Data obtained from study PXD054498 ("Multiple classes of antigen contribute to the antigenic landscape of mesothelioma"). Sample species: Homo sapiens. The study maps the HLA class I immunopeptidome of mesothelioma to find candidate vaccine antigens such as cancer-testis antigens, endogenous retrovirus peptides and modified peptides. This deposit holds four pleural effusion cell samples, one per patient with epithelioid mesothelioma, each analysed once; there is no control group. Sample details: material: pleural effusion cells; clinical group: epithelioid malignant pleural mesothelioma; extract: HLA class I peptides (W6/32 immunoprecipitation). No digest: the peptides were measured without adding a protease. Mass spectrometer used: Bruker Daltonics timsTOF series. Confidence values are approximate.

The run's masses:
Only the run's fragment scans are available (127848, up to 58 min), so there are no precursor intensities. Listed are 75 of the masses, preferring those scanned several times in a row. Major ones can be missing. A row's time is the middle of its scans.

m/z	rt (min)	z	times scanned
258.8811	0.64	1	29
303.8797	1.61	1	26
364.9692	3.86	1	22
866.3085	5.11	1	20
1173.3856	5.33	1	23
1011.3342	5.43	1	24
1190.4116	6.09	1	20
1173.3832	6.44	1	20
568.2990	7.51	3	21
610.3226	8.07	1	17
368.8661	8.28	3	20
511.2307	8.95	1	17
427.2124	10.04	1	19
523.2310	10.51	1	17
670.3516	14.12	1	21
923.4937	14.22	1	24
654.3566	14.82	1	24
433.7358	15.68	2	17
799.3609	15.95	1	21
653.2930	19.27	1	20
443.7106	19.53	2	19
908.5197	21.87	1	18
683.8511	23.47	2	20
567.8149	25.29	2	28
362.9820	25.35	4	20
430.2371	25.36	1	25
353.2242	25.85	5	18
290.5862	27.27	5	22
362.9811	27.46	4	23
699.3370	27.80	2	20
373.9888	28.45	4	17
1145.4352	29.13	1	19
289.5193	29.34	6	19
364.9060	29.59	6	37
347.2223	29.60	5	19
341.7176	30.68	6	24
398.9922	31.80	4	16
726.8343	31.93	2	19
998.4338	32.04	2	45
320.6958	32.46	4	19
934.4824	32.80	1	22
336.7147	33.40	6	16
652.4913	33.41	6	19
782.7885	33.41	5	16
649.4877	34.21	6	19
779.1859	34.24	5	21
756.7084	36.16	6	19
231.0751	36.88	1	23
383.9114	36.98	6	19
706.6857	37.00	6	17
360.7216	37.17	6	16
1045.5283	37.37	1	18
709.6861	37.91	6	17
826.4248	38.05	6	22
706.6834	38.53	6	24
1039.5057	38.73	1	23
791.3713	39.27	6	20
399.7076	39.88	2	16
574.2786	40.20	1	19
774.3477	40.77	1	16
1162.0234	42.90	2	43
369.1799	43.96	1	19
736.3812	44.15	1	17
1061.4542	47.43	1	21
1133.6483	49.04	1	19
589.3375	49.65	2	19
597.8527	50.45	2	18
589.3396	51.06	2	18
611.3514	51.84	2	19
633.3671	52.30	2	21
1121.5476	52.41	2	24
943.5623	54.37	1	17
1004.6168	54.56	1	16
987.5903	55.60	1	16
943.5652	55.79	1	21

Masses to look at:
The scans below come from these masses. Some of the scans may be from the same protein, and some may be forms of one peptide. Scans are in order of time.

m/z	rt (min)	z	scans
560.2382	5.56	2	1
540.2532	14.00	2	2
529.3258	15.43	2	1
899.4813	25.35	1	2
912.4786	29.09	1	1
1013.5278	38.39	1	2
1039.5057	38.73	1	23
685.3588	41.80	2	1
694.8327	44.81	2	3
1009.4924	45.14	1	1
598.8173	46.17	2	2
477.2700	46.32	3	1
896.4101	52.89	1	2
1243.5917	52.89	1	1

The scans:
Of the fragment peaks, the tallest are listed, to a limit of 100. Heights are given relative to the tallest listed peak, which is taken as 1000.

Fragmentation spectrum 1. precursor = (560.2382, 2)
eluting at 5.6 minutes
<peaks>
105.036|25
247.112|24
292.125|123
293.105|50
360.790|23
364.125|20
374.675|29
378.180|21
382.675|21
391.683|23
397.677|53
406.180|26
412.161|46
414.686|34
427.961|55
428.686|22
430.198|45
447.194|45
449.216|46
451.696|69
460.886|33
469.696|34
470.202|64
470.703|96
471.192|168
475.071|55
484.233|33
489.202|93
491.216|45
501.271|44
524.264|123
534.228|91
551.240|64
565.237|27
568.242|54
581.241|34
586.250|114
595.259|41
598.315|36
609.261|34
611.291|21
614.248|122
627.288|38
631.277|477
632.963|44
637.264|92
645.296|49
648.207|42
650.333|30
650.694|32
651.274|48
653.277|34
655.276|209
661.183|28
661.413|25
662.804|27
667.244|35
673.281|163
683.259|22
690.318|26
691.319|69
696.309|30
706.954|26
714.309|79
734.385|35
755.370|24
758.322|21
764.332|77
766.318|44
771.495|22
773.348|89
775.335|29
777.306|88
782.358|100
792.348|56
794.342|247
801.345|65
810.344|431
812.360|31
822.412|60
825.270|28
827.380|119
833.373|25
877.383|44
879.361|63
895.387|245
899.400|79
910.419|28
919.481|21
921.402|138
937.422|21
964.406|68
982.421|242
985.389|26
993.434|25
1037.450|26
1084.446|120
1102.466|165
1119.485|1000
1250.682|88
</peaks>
Candidate sequences:
  HSTYPSHQY (firm)
Protein: Flavin reductase (NADPH) (BLVRB, P30043)
Peak identities:
y2-18: 292.125
y2-17: 293.105
y6^2: 397.677
y3: 447.194
b8^2: 469.696
b4-18: 471.192
b4: 489.202
y4: 534.228
prec-18^2: 551.240
b5-18: 568.242
b5: 586.250
y5-17: 614.248
y5: 631.277
a6: 645.296
b6-18: 655.276
b6: 673.281
y6-17: 777.306
a7: 782.358
b7-18: 792.348
y6: 794.342
b7: 810.344
y7-18: 877.383
y7: 895.387
b8-17: 921.402
y8-18: 964.406
y8: 982.421
prec: 1119.485

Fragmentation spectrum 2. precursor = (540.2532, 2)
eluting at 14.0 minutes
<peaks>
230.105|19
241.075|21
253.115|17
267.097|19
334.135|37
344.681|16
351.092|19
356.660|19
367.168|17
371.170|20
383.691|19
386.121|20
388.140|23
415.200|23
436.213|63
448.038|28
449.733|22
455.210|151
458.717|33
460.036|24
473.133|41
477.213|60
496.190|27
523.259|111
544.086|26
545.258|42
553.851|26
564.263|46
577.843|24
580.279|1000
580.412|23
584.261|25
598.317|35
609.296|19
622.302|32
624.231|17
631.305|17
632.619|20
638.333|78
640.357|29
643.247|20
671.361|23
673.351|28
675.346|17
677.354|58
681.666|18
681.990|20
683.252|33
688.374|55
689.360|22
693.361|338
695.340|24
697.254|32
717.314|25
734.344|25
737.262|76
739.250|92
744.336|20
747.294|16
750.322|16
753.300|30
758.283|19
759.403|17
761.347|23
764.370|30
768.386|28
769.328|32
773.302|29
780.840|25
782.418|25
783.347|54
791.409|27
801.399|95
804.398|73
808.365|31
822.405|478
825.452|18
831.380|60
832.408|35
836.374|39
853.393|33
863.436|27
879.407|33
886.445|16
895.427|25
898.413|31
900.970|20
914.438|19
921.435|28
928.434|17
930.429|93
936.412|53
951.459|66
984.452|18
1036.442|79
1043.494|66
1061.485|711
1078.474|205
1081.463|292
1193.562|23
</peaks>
Candidate sequences:
  QEEIGSRNF (firm)
Protein: Paxillin (PXN, P49023)
Peak identities:
b2-17: 241.075
internal GSRN: 415.200
y4: 523.259
y5: 580.279
y6-18: 675.346
y6: 693.361
b7-17: 783.347
y7-18: 804.398
y7: 822.405
b8: 914.438
y8: 951.459

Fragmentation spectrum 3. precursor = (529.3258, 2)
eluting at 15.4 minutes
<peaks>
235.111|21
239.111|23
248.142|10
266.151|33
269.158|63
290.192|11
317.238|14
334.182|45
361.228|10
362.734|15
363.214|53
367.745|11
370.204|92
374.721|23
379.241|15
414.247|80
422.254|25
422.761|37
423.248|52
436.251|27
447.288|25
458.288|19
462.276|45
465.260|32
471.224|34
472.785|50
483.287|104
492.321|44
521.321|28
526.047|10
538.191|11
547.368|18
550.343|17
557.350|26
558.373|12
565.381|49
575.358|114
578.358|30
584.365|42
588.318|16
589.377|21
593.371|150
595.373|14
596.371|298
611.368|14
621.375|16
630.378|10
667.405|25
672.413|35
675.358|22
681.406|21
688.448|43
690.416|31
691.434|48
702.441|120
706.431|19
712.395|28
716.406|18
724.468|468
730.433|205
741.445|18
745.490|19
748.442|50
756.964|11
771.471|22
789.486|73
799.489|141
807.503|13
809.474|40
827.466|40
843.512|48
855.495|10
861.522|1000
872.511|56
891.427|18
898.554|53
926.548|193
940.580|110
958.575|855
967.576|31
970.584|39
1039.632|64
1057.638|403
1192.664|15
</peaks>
Candidate sequences:
  VPHKIITHL (firm)
Protein: Metaxin-1 (MTX1, Q13505)
Peak identities:
internal TH: 239.111
y2: 269.158
b3: 334.182
y6^2: 362.734
internal PHK: 363.214
y3: 370.204
internal HKI: 379.241
y7-18^2: 422.254
b4: 462.276
y4: 483.287
internal HKII: 492.321
a5: 547.368
b5-18: 557.350
b5: 575.358
y5-18: 578.358
internal PHKII: 589.377
y5: 596.371
b6: 688.448
internal PHKIIT: 690.416
y6: 724.468
b7-18: 771.471
b7: 789.486
y7-18: 843.512
y7: 861.522
a8: 898.554
b8: 926.548
y8: 958.575
prec: 1057.638

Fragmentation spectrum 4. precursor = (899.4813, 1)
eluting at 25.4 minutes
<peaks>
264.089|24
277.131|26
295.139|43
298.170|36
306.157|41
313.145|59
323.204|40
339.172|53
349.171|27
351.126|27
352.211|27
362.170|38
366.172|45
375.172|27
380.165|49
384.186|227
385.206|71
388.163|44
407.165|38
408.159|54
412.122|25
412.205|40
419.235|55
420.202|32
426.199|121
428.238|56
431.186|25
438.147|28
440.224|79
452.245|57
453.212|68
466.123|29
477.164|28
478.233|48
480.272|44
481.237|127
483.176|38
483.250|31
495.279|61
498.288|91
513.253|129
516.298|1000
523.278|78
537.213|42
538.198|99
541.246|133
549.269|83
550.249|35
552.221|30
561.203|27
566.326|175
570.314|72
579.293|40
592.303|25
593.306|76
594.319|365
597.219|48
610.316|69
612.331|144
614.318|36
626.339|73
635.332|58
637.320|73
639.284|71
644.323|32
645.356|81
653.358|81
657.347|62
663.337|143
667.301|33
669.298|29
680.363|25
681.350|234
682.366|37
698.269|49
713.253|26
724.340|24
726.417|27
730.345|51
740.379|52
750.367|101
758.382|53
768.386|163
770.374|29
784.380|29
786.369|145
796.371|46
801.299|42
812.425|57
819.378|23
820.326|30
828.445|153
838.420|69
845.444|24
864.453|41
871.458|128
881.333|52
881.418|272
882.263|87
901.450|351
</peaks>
Candidate sequences:
  APSQPLSSI (tentative)
  SPQAPLSSL (tentative)
Different peptides fit this precursor.
Peak identities, taking the likeliest candidate:
internal PSQ-18: 295.139
internal PLS: 298.170
y3: 306.157
internal PSQ: 313.145
b4-18: 366.172
b4: 384.186
internal PLSS: 385.206
y4: 419.235
b5: 481.237
y5-18: 498.288
y5: 516.298
internal PSQPL: 523.278
a6: 566.326
b6: 594.319
internal PSQPLS: 610.316
y6-18: 626.339
a7: 653.358
b7-18: 663.337
b7: 681.350
a8: 740.379
b8-18: 750.367
b8: 768.386
y8: 828.445

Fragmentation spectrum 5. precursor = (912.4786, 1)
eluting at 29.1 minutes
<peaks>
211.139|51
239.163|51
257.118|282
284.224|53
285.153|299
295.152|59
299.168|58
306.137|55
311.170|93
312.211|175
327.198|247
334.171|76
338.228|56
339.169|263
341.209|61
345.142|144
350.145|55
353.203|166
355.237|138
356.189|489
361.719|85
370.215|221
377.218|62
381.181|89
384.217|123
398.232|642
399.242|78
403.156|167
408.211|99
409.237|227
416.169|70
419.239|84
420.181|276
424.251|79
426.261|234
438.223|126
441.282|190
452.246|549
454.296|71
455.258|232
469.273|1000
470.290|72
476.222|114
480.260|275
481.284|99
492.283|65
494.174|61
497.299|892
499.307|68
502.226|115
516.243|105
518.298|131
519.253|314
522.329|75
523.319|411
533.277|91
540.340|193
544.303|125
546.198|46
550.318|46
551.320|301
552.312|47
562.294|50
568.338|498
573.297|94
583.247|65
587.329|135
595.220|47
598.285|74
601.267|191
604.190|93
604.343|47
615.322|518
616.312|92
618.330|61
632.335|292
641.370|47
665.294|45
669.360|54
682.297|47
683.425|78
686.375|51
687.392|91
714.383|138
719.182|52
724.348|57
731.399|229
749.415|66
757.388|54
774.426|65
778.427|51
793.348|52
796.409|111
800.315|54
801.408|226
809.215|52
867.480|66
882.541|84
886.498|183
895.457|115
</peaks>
Candidate sequences:
  VLVNAAYY (firm)
Protein: Multiple C2 and transmembrane domain-containing protein 1 (MCTP1, Q6DN14)
Peak identities:
internal NAA: 257.118
a3: 284.224
internal VNA: 285.153
internal AAY: 306.137
internal LVN: 327.198
y2: 345.142
internal VNAA: 356.189
internal LVNA: 398.232
internal LVNA isotope: 399.242
b4-17: 409.237
y3: 416.169
internal NAAY: 420.181
b4: 426.261
b5-17: 480.260
b5: 497.299
a6: 540.340
b6-18: 550.318
b6-17: 551.320
b6: 568.338
y5: 601.267
b7-17: 714.383
b7: 731.399
prec-17: 895.457

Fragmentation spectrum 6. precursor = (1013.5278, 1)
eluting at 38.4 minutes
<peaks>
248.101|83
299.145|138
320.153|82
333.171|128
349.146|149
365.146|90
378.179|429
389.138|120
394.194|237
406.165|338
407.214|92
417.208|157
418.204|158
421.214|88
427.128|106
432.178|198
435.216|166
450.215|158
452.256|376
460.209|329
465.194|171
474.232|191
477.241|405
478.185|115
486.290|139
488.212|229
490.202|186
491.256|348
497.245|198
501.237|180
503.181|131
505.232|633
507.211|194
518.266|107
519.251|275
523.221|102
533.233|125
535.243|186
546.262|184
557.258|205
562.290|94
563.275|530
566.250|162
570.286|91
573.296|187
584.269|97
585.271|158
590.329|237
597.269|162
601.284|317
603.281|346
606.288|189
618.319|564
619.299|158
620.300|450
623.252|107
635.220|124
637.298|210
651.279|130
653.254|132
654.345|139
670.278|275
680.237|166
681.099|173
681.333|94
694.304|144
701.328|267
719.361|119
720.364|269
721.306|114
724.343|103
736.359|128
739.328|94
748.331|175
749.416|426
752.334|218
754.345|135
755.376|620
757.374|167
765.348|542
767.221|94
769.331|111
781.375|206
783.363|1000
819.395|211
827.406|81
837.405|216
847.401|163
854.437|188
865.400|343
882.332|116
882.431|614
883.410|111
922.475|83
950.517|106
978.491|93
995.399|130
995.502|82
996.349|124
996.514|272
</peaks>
Candidate sequences:
  TYIGQGYVI (firm)
Protein: Peptidyl-prolyl cis-trans isomerase FKBP9 (FKBP9, O95302)
Peak identities:
internal GYV: 320.153
internal QGY: 349.146
internal GQGY: 406.165
b4-18: 417.208
b5: 563.275
y6-17: 619.299
b6: 620.300
y7: 749.416
a7: 755.376
b7-18: 765.348
b7: 783.363
a8: 854.437
b8-17: 865.400
b8: 882.431

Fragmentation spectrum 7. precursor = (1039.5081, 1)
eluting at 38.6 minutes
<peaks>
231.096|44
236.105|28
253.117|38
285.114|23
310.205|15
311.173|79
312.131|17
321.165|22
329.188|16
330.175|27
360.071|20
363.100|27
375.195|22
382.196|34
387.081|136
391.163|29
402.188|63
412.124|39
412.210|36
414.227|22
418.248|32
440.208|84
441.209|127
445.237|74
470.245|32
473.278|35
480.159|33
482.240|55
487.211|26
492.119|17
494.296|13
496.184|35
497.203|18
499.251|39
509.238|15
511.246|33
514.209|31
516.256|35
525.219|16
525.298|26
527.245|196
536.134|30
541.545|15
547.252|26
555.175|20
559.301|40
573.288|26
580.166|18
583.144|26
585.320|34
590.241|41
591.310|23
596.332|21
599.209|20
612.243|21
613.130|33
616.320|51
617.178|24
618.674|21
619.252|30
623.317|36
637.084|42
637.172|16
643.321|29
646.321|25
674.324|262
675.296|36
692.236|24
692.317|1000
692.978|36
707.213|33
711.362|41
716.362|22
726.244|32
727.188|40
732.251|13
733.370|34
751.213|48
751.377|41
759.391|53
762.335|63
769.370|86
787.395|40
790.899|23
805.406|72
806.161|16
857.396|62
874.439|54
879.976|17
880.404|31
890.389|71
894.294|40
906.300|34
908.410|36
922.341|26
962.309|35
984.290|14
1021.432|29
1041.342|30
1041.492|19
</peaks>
Candidate sequences:
  AYLPVNESF (firm)
Protein: Elongation factor 2 (EEF2, P13639)
Peak identities:
y2: 253.117
internal PVN: 311.173
internal PVNE: 440.208
b4: 445.237
internal YLPV: 473.278
y4: 496.184
internal PVNES: 527.245
y6-18: 674.324
y6-17: 675.296
y6: 692.317
a7: 759.391
b7-18: 769.370
b7: 787.395
y7: 805.406
b8-17: 857.396
b8: 874.439

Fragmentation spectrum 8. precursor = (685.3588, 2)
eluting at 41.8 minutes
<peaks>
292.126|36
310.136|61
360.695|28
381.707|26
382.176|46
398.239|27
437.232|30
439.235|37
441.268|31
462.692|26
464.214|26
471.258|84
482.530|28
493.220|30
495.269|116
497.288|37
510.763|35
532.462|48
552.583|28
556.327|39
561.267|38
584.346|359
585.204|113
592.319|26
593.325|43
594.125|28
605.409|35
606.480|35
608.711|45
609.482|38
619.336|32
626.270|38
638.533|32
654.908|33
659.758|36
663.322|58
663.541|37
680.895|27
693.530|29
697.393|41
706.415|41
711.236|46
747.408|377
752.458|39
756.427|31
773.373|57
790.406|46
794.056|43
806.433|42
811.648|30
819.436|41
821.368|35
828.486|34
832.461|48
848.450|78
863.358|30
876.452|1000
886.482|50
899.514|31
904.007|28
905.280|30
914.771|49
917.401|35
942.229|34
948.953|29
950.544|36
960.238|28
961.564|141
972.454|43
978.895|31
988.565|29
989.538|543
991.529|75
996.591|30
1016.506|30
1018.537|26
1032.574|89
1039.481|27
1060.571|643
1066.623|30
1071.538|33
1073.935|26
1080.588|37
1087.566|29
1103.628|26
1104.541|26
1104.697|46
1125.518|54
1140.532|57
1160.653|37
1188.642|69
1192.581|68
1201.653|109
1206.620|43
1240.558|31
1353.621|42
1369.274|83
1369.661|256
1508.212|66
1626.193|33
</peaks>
Candidate sequences:
  RTNVLYELAQY (good)
Protein: NADPH--cytochrome P450 reductase (POR, P16435)
Peak identities:
y2-18: 292.126
y2: 310.136
b4: 471.258
b8^2: 495.269
b5: 584.346
b6: 747.408
a7: 848.450
b7: 876.452
b8: 989.538
a9: 1032.574
b9: 1060.571
b10: 1188.642

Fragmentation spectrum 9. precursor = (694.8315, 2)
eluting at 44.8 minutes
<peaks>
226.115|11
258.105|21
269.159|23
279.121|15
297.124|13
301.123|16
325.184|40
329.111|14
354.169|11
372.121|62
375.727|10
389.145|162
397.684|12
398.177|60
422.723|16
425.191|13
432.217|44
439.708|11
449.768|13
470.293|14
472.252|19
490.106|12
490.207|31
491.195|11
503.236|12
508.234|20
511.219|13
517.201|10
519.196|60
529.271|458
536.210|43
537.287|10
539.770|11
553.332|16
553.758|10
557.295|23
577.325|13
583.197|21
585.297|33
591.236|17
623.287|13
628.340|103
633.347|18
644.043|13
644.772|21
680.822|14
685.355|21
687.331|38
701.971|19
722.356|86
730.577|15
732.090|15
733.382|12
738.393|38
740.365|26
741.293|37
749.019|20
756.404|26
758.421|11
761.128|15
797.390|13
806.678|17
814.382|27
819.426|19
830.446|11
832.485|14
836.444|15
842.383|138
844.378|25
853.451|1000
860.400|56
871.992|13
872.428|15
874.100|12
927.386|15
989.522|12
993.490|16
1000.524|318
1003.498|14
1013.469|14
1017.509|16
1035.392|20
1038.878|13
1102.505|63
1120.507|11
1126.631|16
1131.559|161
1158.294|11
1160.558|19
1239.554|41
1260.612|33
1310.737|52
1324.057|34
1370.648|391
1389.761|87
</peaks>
Candidate sequences:
  QEMFPQVPYHL (firm)
Protein: E3 ubiquitin-protein ligase AMFR (AMFR, Q9UKV5)
Peak identities:
internal PQ: 226.115
b2: 258.105
y2: 269.159
internal YH: 301.123
internal PQV: 325.184
b3-17: 372.121
b3: 389.145
internal PYH: 398.177
y3: 432.217
internal FPQV: 472.252
b4-17: 519.196
y4: 529.271
b4: 536.210
internal PQVPY: 585.297
y5: 628.340
internal PQVPYH: 722.356
y6: 756.404
y7-17: 836.444
b7-18: 842.383
y7: 853.451
b7: 860.400
y8: 1000.524
b9-18: 1102.505
b9: 1120.507
y9: 1131.559
b10-18: 1239.554
y10: 1260.612

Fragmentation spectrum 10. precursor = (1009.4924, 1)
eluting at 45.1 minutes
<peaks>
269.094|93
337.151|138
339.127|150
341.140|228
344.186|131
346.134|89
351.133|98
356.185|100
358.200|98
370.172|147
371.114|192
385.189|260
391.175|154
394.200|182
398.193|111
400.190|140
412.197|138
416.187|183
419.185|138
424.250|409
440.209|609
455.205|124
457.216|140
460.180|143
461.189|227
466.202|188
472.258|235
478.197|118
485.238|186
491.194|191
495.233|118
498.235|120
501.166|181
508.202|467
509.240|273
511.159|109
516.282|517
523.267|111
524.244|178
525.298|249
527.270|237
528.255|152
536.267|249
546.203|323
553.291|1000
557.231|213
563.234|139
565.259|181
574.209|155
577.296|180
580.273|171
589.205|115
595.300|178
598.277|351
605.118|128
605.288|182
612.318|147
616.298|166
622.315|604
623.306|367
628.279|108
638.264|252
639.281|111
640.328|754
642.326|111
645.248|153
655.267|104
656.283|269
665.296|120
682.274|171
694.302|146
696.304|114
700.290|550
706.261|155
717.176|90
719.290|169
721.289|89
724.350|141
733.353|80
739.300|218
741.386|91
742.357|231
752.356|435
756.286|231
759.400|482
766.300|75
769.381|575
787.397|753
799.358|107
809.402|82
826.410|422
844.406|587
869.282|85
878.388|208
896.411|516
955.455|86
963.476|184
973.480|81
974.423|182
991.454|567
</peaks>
Candidate sequences:
  LPVNESFGF (firm)
Protein: Elongation factor 2 (EEF2, P13639)
Peak identities:
y3: 370.172
b4: 424.250
internal PVNE: 440.209
y4: 457.216
internal NESF: 478.197
a5: 525.298
b5-17: 536.267
b5: 553.291
b6-18: 622.315
b6-17: 623.306
b6: 640.328
y6-18: 682.274
y6: 700.290
a7: 759.400
b7-18: 769.381
b7: 787.397
y7: 799.358
b8-18: 826.410
b8: 844.406
y8-18: 878.388
y8: 896.411

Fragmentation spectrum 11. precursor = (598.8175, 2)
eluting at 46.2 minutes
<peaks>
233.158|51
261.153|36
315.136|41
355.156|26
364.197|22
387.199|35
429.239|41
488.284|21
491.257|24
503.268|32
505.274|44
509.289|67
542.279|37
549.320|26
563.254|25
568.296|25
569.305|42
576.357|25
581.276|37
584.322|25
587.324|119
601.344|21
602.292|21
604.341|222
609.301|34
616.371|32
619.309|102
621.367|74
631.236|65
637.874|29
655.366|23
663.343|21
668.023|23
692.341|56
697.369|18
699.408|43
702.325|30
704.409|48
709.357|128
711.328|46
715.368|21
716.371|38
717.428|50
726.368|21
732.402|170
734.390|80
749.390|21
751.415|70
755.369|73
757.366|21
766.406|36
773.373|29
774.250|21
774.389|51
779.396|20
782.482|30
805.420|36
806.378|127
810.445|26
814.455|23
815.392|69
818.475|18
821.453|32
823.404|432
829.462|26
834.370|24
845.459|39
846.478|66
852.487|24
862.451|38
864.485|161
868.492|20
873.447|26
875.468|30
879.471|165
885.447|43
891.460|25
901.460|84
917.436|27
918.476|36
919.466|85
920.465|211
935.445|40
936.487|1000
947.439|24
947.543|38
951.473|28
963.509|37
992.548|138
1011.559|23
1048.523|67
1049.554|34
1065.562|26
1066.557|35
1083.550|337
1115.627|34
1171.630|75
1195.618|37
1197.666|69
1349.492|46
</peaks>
Candidate sequences:
  IFLNKTFQW (firm)
Protein: Dol-P-Glc:Glc(2)Man(9)GlcNAc(2)-PP-Dol alpha-1,2-glucosyltransferase (ALG10, Q5BKT4) (or a close relative)
Peak identities:
a2: 233.158
b2: 261.153
b4: 488.284
internal NKTF: 491.257
internal KTFQ: 505.274
y8^2: 542.279
y4-18: 563.254
y4: 581.276
b5: 616.371
y5-17: 692.341
b6-18: 699.408
y5: 709.357
b6: 717.428
y6-17: 806.378
y6: 823.404
b7-18: 846.478
b7: 864.485
y7-18: 918.476
y7-17: 919.466
y7: 936.487
b8: 992.548
y8-18: 1065.562
y8: 1083.550

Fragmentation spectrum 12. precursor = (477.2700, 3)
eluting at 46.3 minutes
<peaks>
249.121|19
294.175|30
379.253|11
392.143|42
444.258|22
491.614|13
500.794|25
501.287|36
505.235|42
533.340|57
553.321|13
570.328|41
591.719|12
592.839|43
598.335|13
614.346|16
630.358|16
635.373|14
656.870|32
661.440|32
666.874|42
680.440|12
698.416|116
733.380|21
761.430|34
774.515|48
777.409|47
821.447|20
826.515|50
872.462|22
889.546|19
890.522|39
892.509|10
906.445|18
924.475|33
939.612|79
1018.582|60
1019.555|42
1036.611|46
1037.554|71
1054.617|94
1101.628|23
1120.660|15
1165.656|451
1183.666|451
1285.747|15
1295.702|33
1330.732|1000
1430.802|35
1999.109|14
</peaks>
Candidate sequences:
  VFEDLKKYLKF (firm)
Protein: Prolyl endopeptidase-like (PREPL, Q4J6C6)
Peak identities:
y2: 294.175
internal FED: 392.143
internal LKKY: 533.340
y4: 570.328
y10-18^2: 656.870
y5: 698.416
y6: 826.515
y7: 939.612
y8-18: 1036.611
y8: 1054.617
y9-18: 1165.656
y9: 1183.666
y10: 1330.732

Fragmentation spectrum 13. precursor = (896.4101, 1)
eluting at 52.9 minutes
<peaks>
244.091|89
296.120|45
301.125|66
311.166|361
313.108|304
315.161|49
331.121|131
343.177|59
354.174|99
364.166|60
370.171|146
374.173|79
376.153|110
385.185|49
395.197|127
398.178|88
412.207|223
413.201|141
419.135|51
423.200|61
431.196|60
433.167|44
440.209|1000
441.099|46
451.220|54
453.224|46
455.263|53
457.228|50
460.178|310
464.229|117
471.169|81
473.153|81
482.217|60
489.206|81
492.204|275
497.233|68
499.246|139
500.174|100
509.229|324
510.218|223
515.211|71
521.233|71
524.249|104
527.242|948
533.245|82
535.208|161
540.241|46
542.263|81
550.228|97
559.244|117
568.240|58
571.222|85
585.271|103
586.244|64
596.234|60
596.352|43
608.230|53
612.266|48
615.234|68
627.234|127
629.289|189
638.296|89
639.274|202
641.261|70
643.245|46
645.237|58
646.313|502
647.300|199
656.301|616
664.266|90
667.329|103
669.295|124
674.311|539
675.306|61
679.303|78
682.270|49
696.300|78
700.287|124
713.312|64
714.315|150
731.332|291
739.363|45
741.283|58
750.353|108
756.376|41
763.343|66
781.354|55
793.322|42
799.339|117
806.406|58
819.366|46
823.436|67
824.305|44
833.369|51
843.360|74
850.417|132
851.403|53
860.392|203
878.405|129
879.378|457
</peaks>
Relative to scan 10, this peptide measures about 113.08 Da lighter. The peaks in common include that scan's y3, y6 and y7. Shifted by that mass: that scan's b4 to 311.166 (b3 here), b5 to 440.209 (b4 here), b6 to 527.242 (b5 here), b7 to 674.311 (b6 here), b8 to 731.332 (b7 here).
Candidate sequences:
  PVNESFGF (firm)
Protein: Elongation factor 2 (EEF2, P13639)
Peak identities:
internal NE: 244.091
b3: 311.166
internal NES-18: 313.108
internal NES: 331.121
y3: 370.171
b4: 440.209
a5: 499.246
b5-18: 509.229
b5-17: 510.218
b5: 527.242
y5-18: 568.240
y5: 586.244
a6: 646.313
b6-18: 656.301
b6: 674.311
b6 isotope: 675.306
y6-18: 682.270
y6: 700.287
b7-18: 713.312
b7-17: 714.315
b7: 731.332
y7-18: 781.354
y7: 799.339
prec-18: 878.405
prec-17: 879.378

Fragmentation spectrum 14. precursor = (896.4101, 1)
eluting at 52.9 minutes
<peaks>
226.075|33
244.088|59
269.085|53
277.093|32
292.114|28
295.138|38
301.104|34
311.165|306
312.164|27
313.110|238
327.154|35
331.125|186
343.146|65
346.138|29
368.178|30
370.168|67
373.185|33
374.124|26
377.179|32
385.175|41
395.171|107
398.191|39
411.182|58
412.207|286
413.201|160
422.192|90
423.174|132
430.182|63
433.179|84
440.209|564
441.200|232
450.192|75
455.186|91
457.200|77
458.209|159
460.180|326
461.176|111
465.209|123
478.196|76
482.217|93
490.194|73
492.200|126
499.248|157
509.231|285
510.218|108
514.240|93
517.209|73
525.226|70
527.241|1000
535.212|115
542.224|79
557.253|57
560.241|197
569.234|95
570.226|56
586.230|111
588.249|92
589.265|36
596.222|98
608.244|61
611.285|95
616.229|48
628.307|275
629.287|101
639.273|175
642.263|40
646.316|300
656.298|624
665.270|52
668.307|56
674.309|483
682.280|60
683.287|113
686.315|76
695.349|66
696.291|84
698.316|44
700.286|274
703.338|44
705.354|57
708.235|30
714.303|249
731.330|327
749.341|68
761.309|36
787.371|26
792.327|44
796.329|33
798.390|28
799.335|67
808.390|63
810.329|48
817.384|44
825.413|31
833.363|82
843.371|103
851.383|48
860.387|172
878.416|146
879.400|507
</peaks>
The same precursor as scan 13 and at about the same time. Shared peaks include scan 13's b4, b5, b6, b7, y3, y5, y6 and y7.
Candidate sequences:
  PVNESFGF (firm)
Protein: Elongation factor 2 (EEF2, P13639)
Peak identities:
internal NE-18: 226.075
internal NE: 244.088
b3: 311.165
b3 isotope: 312.164
internal NES-18: 313.110
internal NES: 331.125
y3: 370.168
a4: 412.207
b4-18: 422.192
b4-17: 423.174
internal VNES: 430.182
b4: 440.209
y4: 457.200
a5: 499.248
b5-18: 509.231
b5-17: 510.218
b5: 527.241
y5: 586.230
a6: 646.316
b6-18: 656.298
b6: 674.309
y6-18: 682.280
y6: 700.286
a7: 703.338
b7-17: 714.303
b7: 731.330
y7: 799.335
prec-18: 878.416
prec-17: 879.400

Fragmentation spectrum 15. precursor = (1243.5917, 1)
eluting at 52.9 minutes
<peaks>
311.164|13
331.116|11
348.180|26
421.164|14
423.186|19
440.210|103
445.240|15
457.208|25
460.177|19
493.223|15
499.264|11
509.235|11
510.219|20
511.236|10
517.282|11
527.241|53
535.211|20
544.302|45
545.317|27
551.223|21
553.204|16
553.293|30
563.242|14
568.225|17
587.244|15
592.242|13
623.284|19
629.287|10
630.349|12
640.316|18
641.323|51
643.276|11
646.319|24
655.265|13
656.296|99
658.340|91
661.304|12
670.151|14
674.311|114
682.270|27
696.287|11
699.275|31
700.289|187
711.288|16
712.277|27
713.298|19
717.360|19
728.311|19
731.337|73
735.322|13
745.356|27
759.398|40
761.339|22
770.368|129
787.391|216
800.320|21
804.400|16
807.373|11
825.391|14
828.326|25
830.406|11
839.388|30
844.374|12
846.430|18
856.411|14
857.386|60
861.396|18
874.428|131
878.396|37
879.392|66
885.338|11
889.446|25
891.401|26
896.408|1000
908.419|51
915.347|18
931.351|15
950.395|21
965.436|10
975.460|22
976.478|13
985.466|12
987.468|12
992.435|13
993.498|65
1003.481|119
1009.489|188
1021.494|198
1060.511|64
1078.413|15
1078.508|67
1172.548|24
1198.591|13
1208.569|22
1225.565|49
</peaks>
Relative to scan 7, this peptide measures about 204.08 Da heavier. The peaks in common include that scan's b4, b7 and b8. Moved by the same mass: that scan's y2 to 457.208 (y4 here), y6 to 896.408 (y8 here), y7 to 1009.489 (y9 here).
Candidate sequences:
  AYLPVNESFGF (firm)
Protein: Elongation factor 2 (EEF2, P13639)
Peak identities:
internal PVN: 311.164
internal NES: 331.116
internal ESFG: 421.164
internal PVNE: 440.210
b4: 445.240
y4: 457.208
internal PVNES: 527.241
b5: 544.302
y5-18: 568.225
a6: 630.349
b6-17: 641.323
b6: 658.340
internal PVNESF: 674.311
y6-18: 682.270
y6: 700.289
a7: 759.398
b7-17: 770.368
b7: 787.391
a8: 846.430
b8-18: 856.411
b8-17: 857.386
b8: 874.428
y8-18: 878.396
y8-17: 879.392
y8: 896.408
a9: 993.498
b9-18: 1003.481
y9: 1009.489
b9: 1021.494
b10-18: 1060.511
b10: 1078.508
y10: 1172.548
prec-18: 1225.565

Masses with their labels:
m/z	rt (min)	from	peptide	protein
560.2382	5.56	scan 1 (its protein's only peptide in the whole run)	HSTYPSHQY	BLVRB (rests on one peptide)
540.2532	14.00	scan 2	QEEIGSRNF	PXN
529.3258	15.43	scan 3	VPHKIITHL	MTX1
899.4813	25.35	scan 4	APSQPLSSI (only a guess)	-
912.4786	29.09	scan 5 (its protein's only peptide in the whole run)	VLVNAAYY	MCTP1 (rests on one peptide)
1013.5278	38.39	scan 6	TYIGQGYVI	FKBP9
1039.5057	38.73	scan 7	AYLPVNESF	EEF2
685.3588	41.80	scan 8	RTNVLYELAQY	POR
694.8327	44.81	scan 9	QEMFPQVPYHL	AMFR
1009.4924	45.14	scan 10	LPVNESFGF	EEF2
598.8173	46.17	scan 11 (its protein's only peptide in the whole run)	IFLNKTFQW	ALG10 (or a close relative) (rests on one peptide)
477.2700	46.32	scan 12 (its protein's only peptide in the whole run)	VFEDLKKYLKF	PREPL (rests on one peptide)
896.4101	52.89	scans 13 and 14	PVNESFGF	EEF2
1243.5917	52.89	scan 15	AYLPVNESFGF	EEF2

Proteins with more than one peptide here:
- Scans 7, 10, 13, 14 and 15: 4 peptides of Elongation factor 2 (EEF2, P13639). These scans cover residues 786-796 of its 858 residues.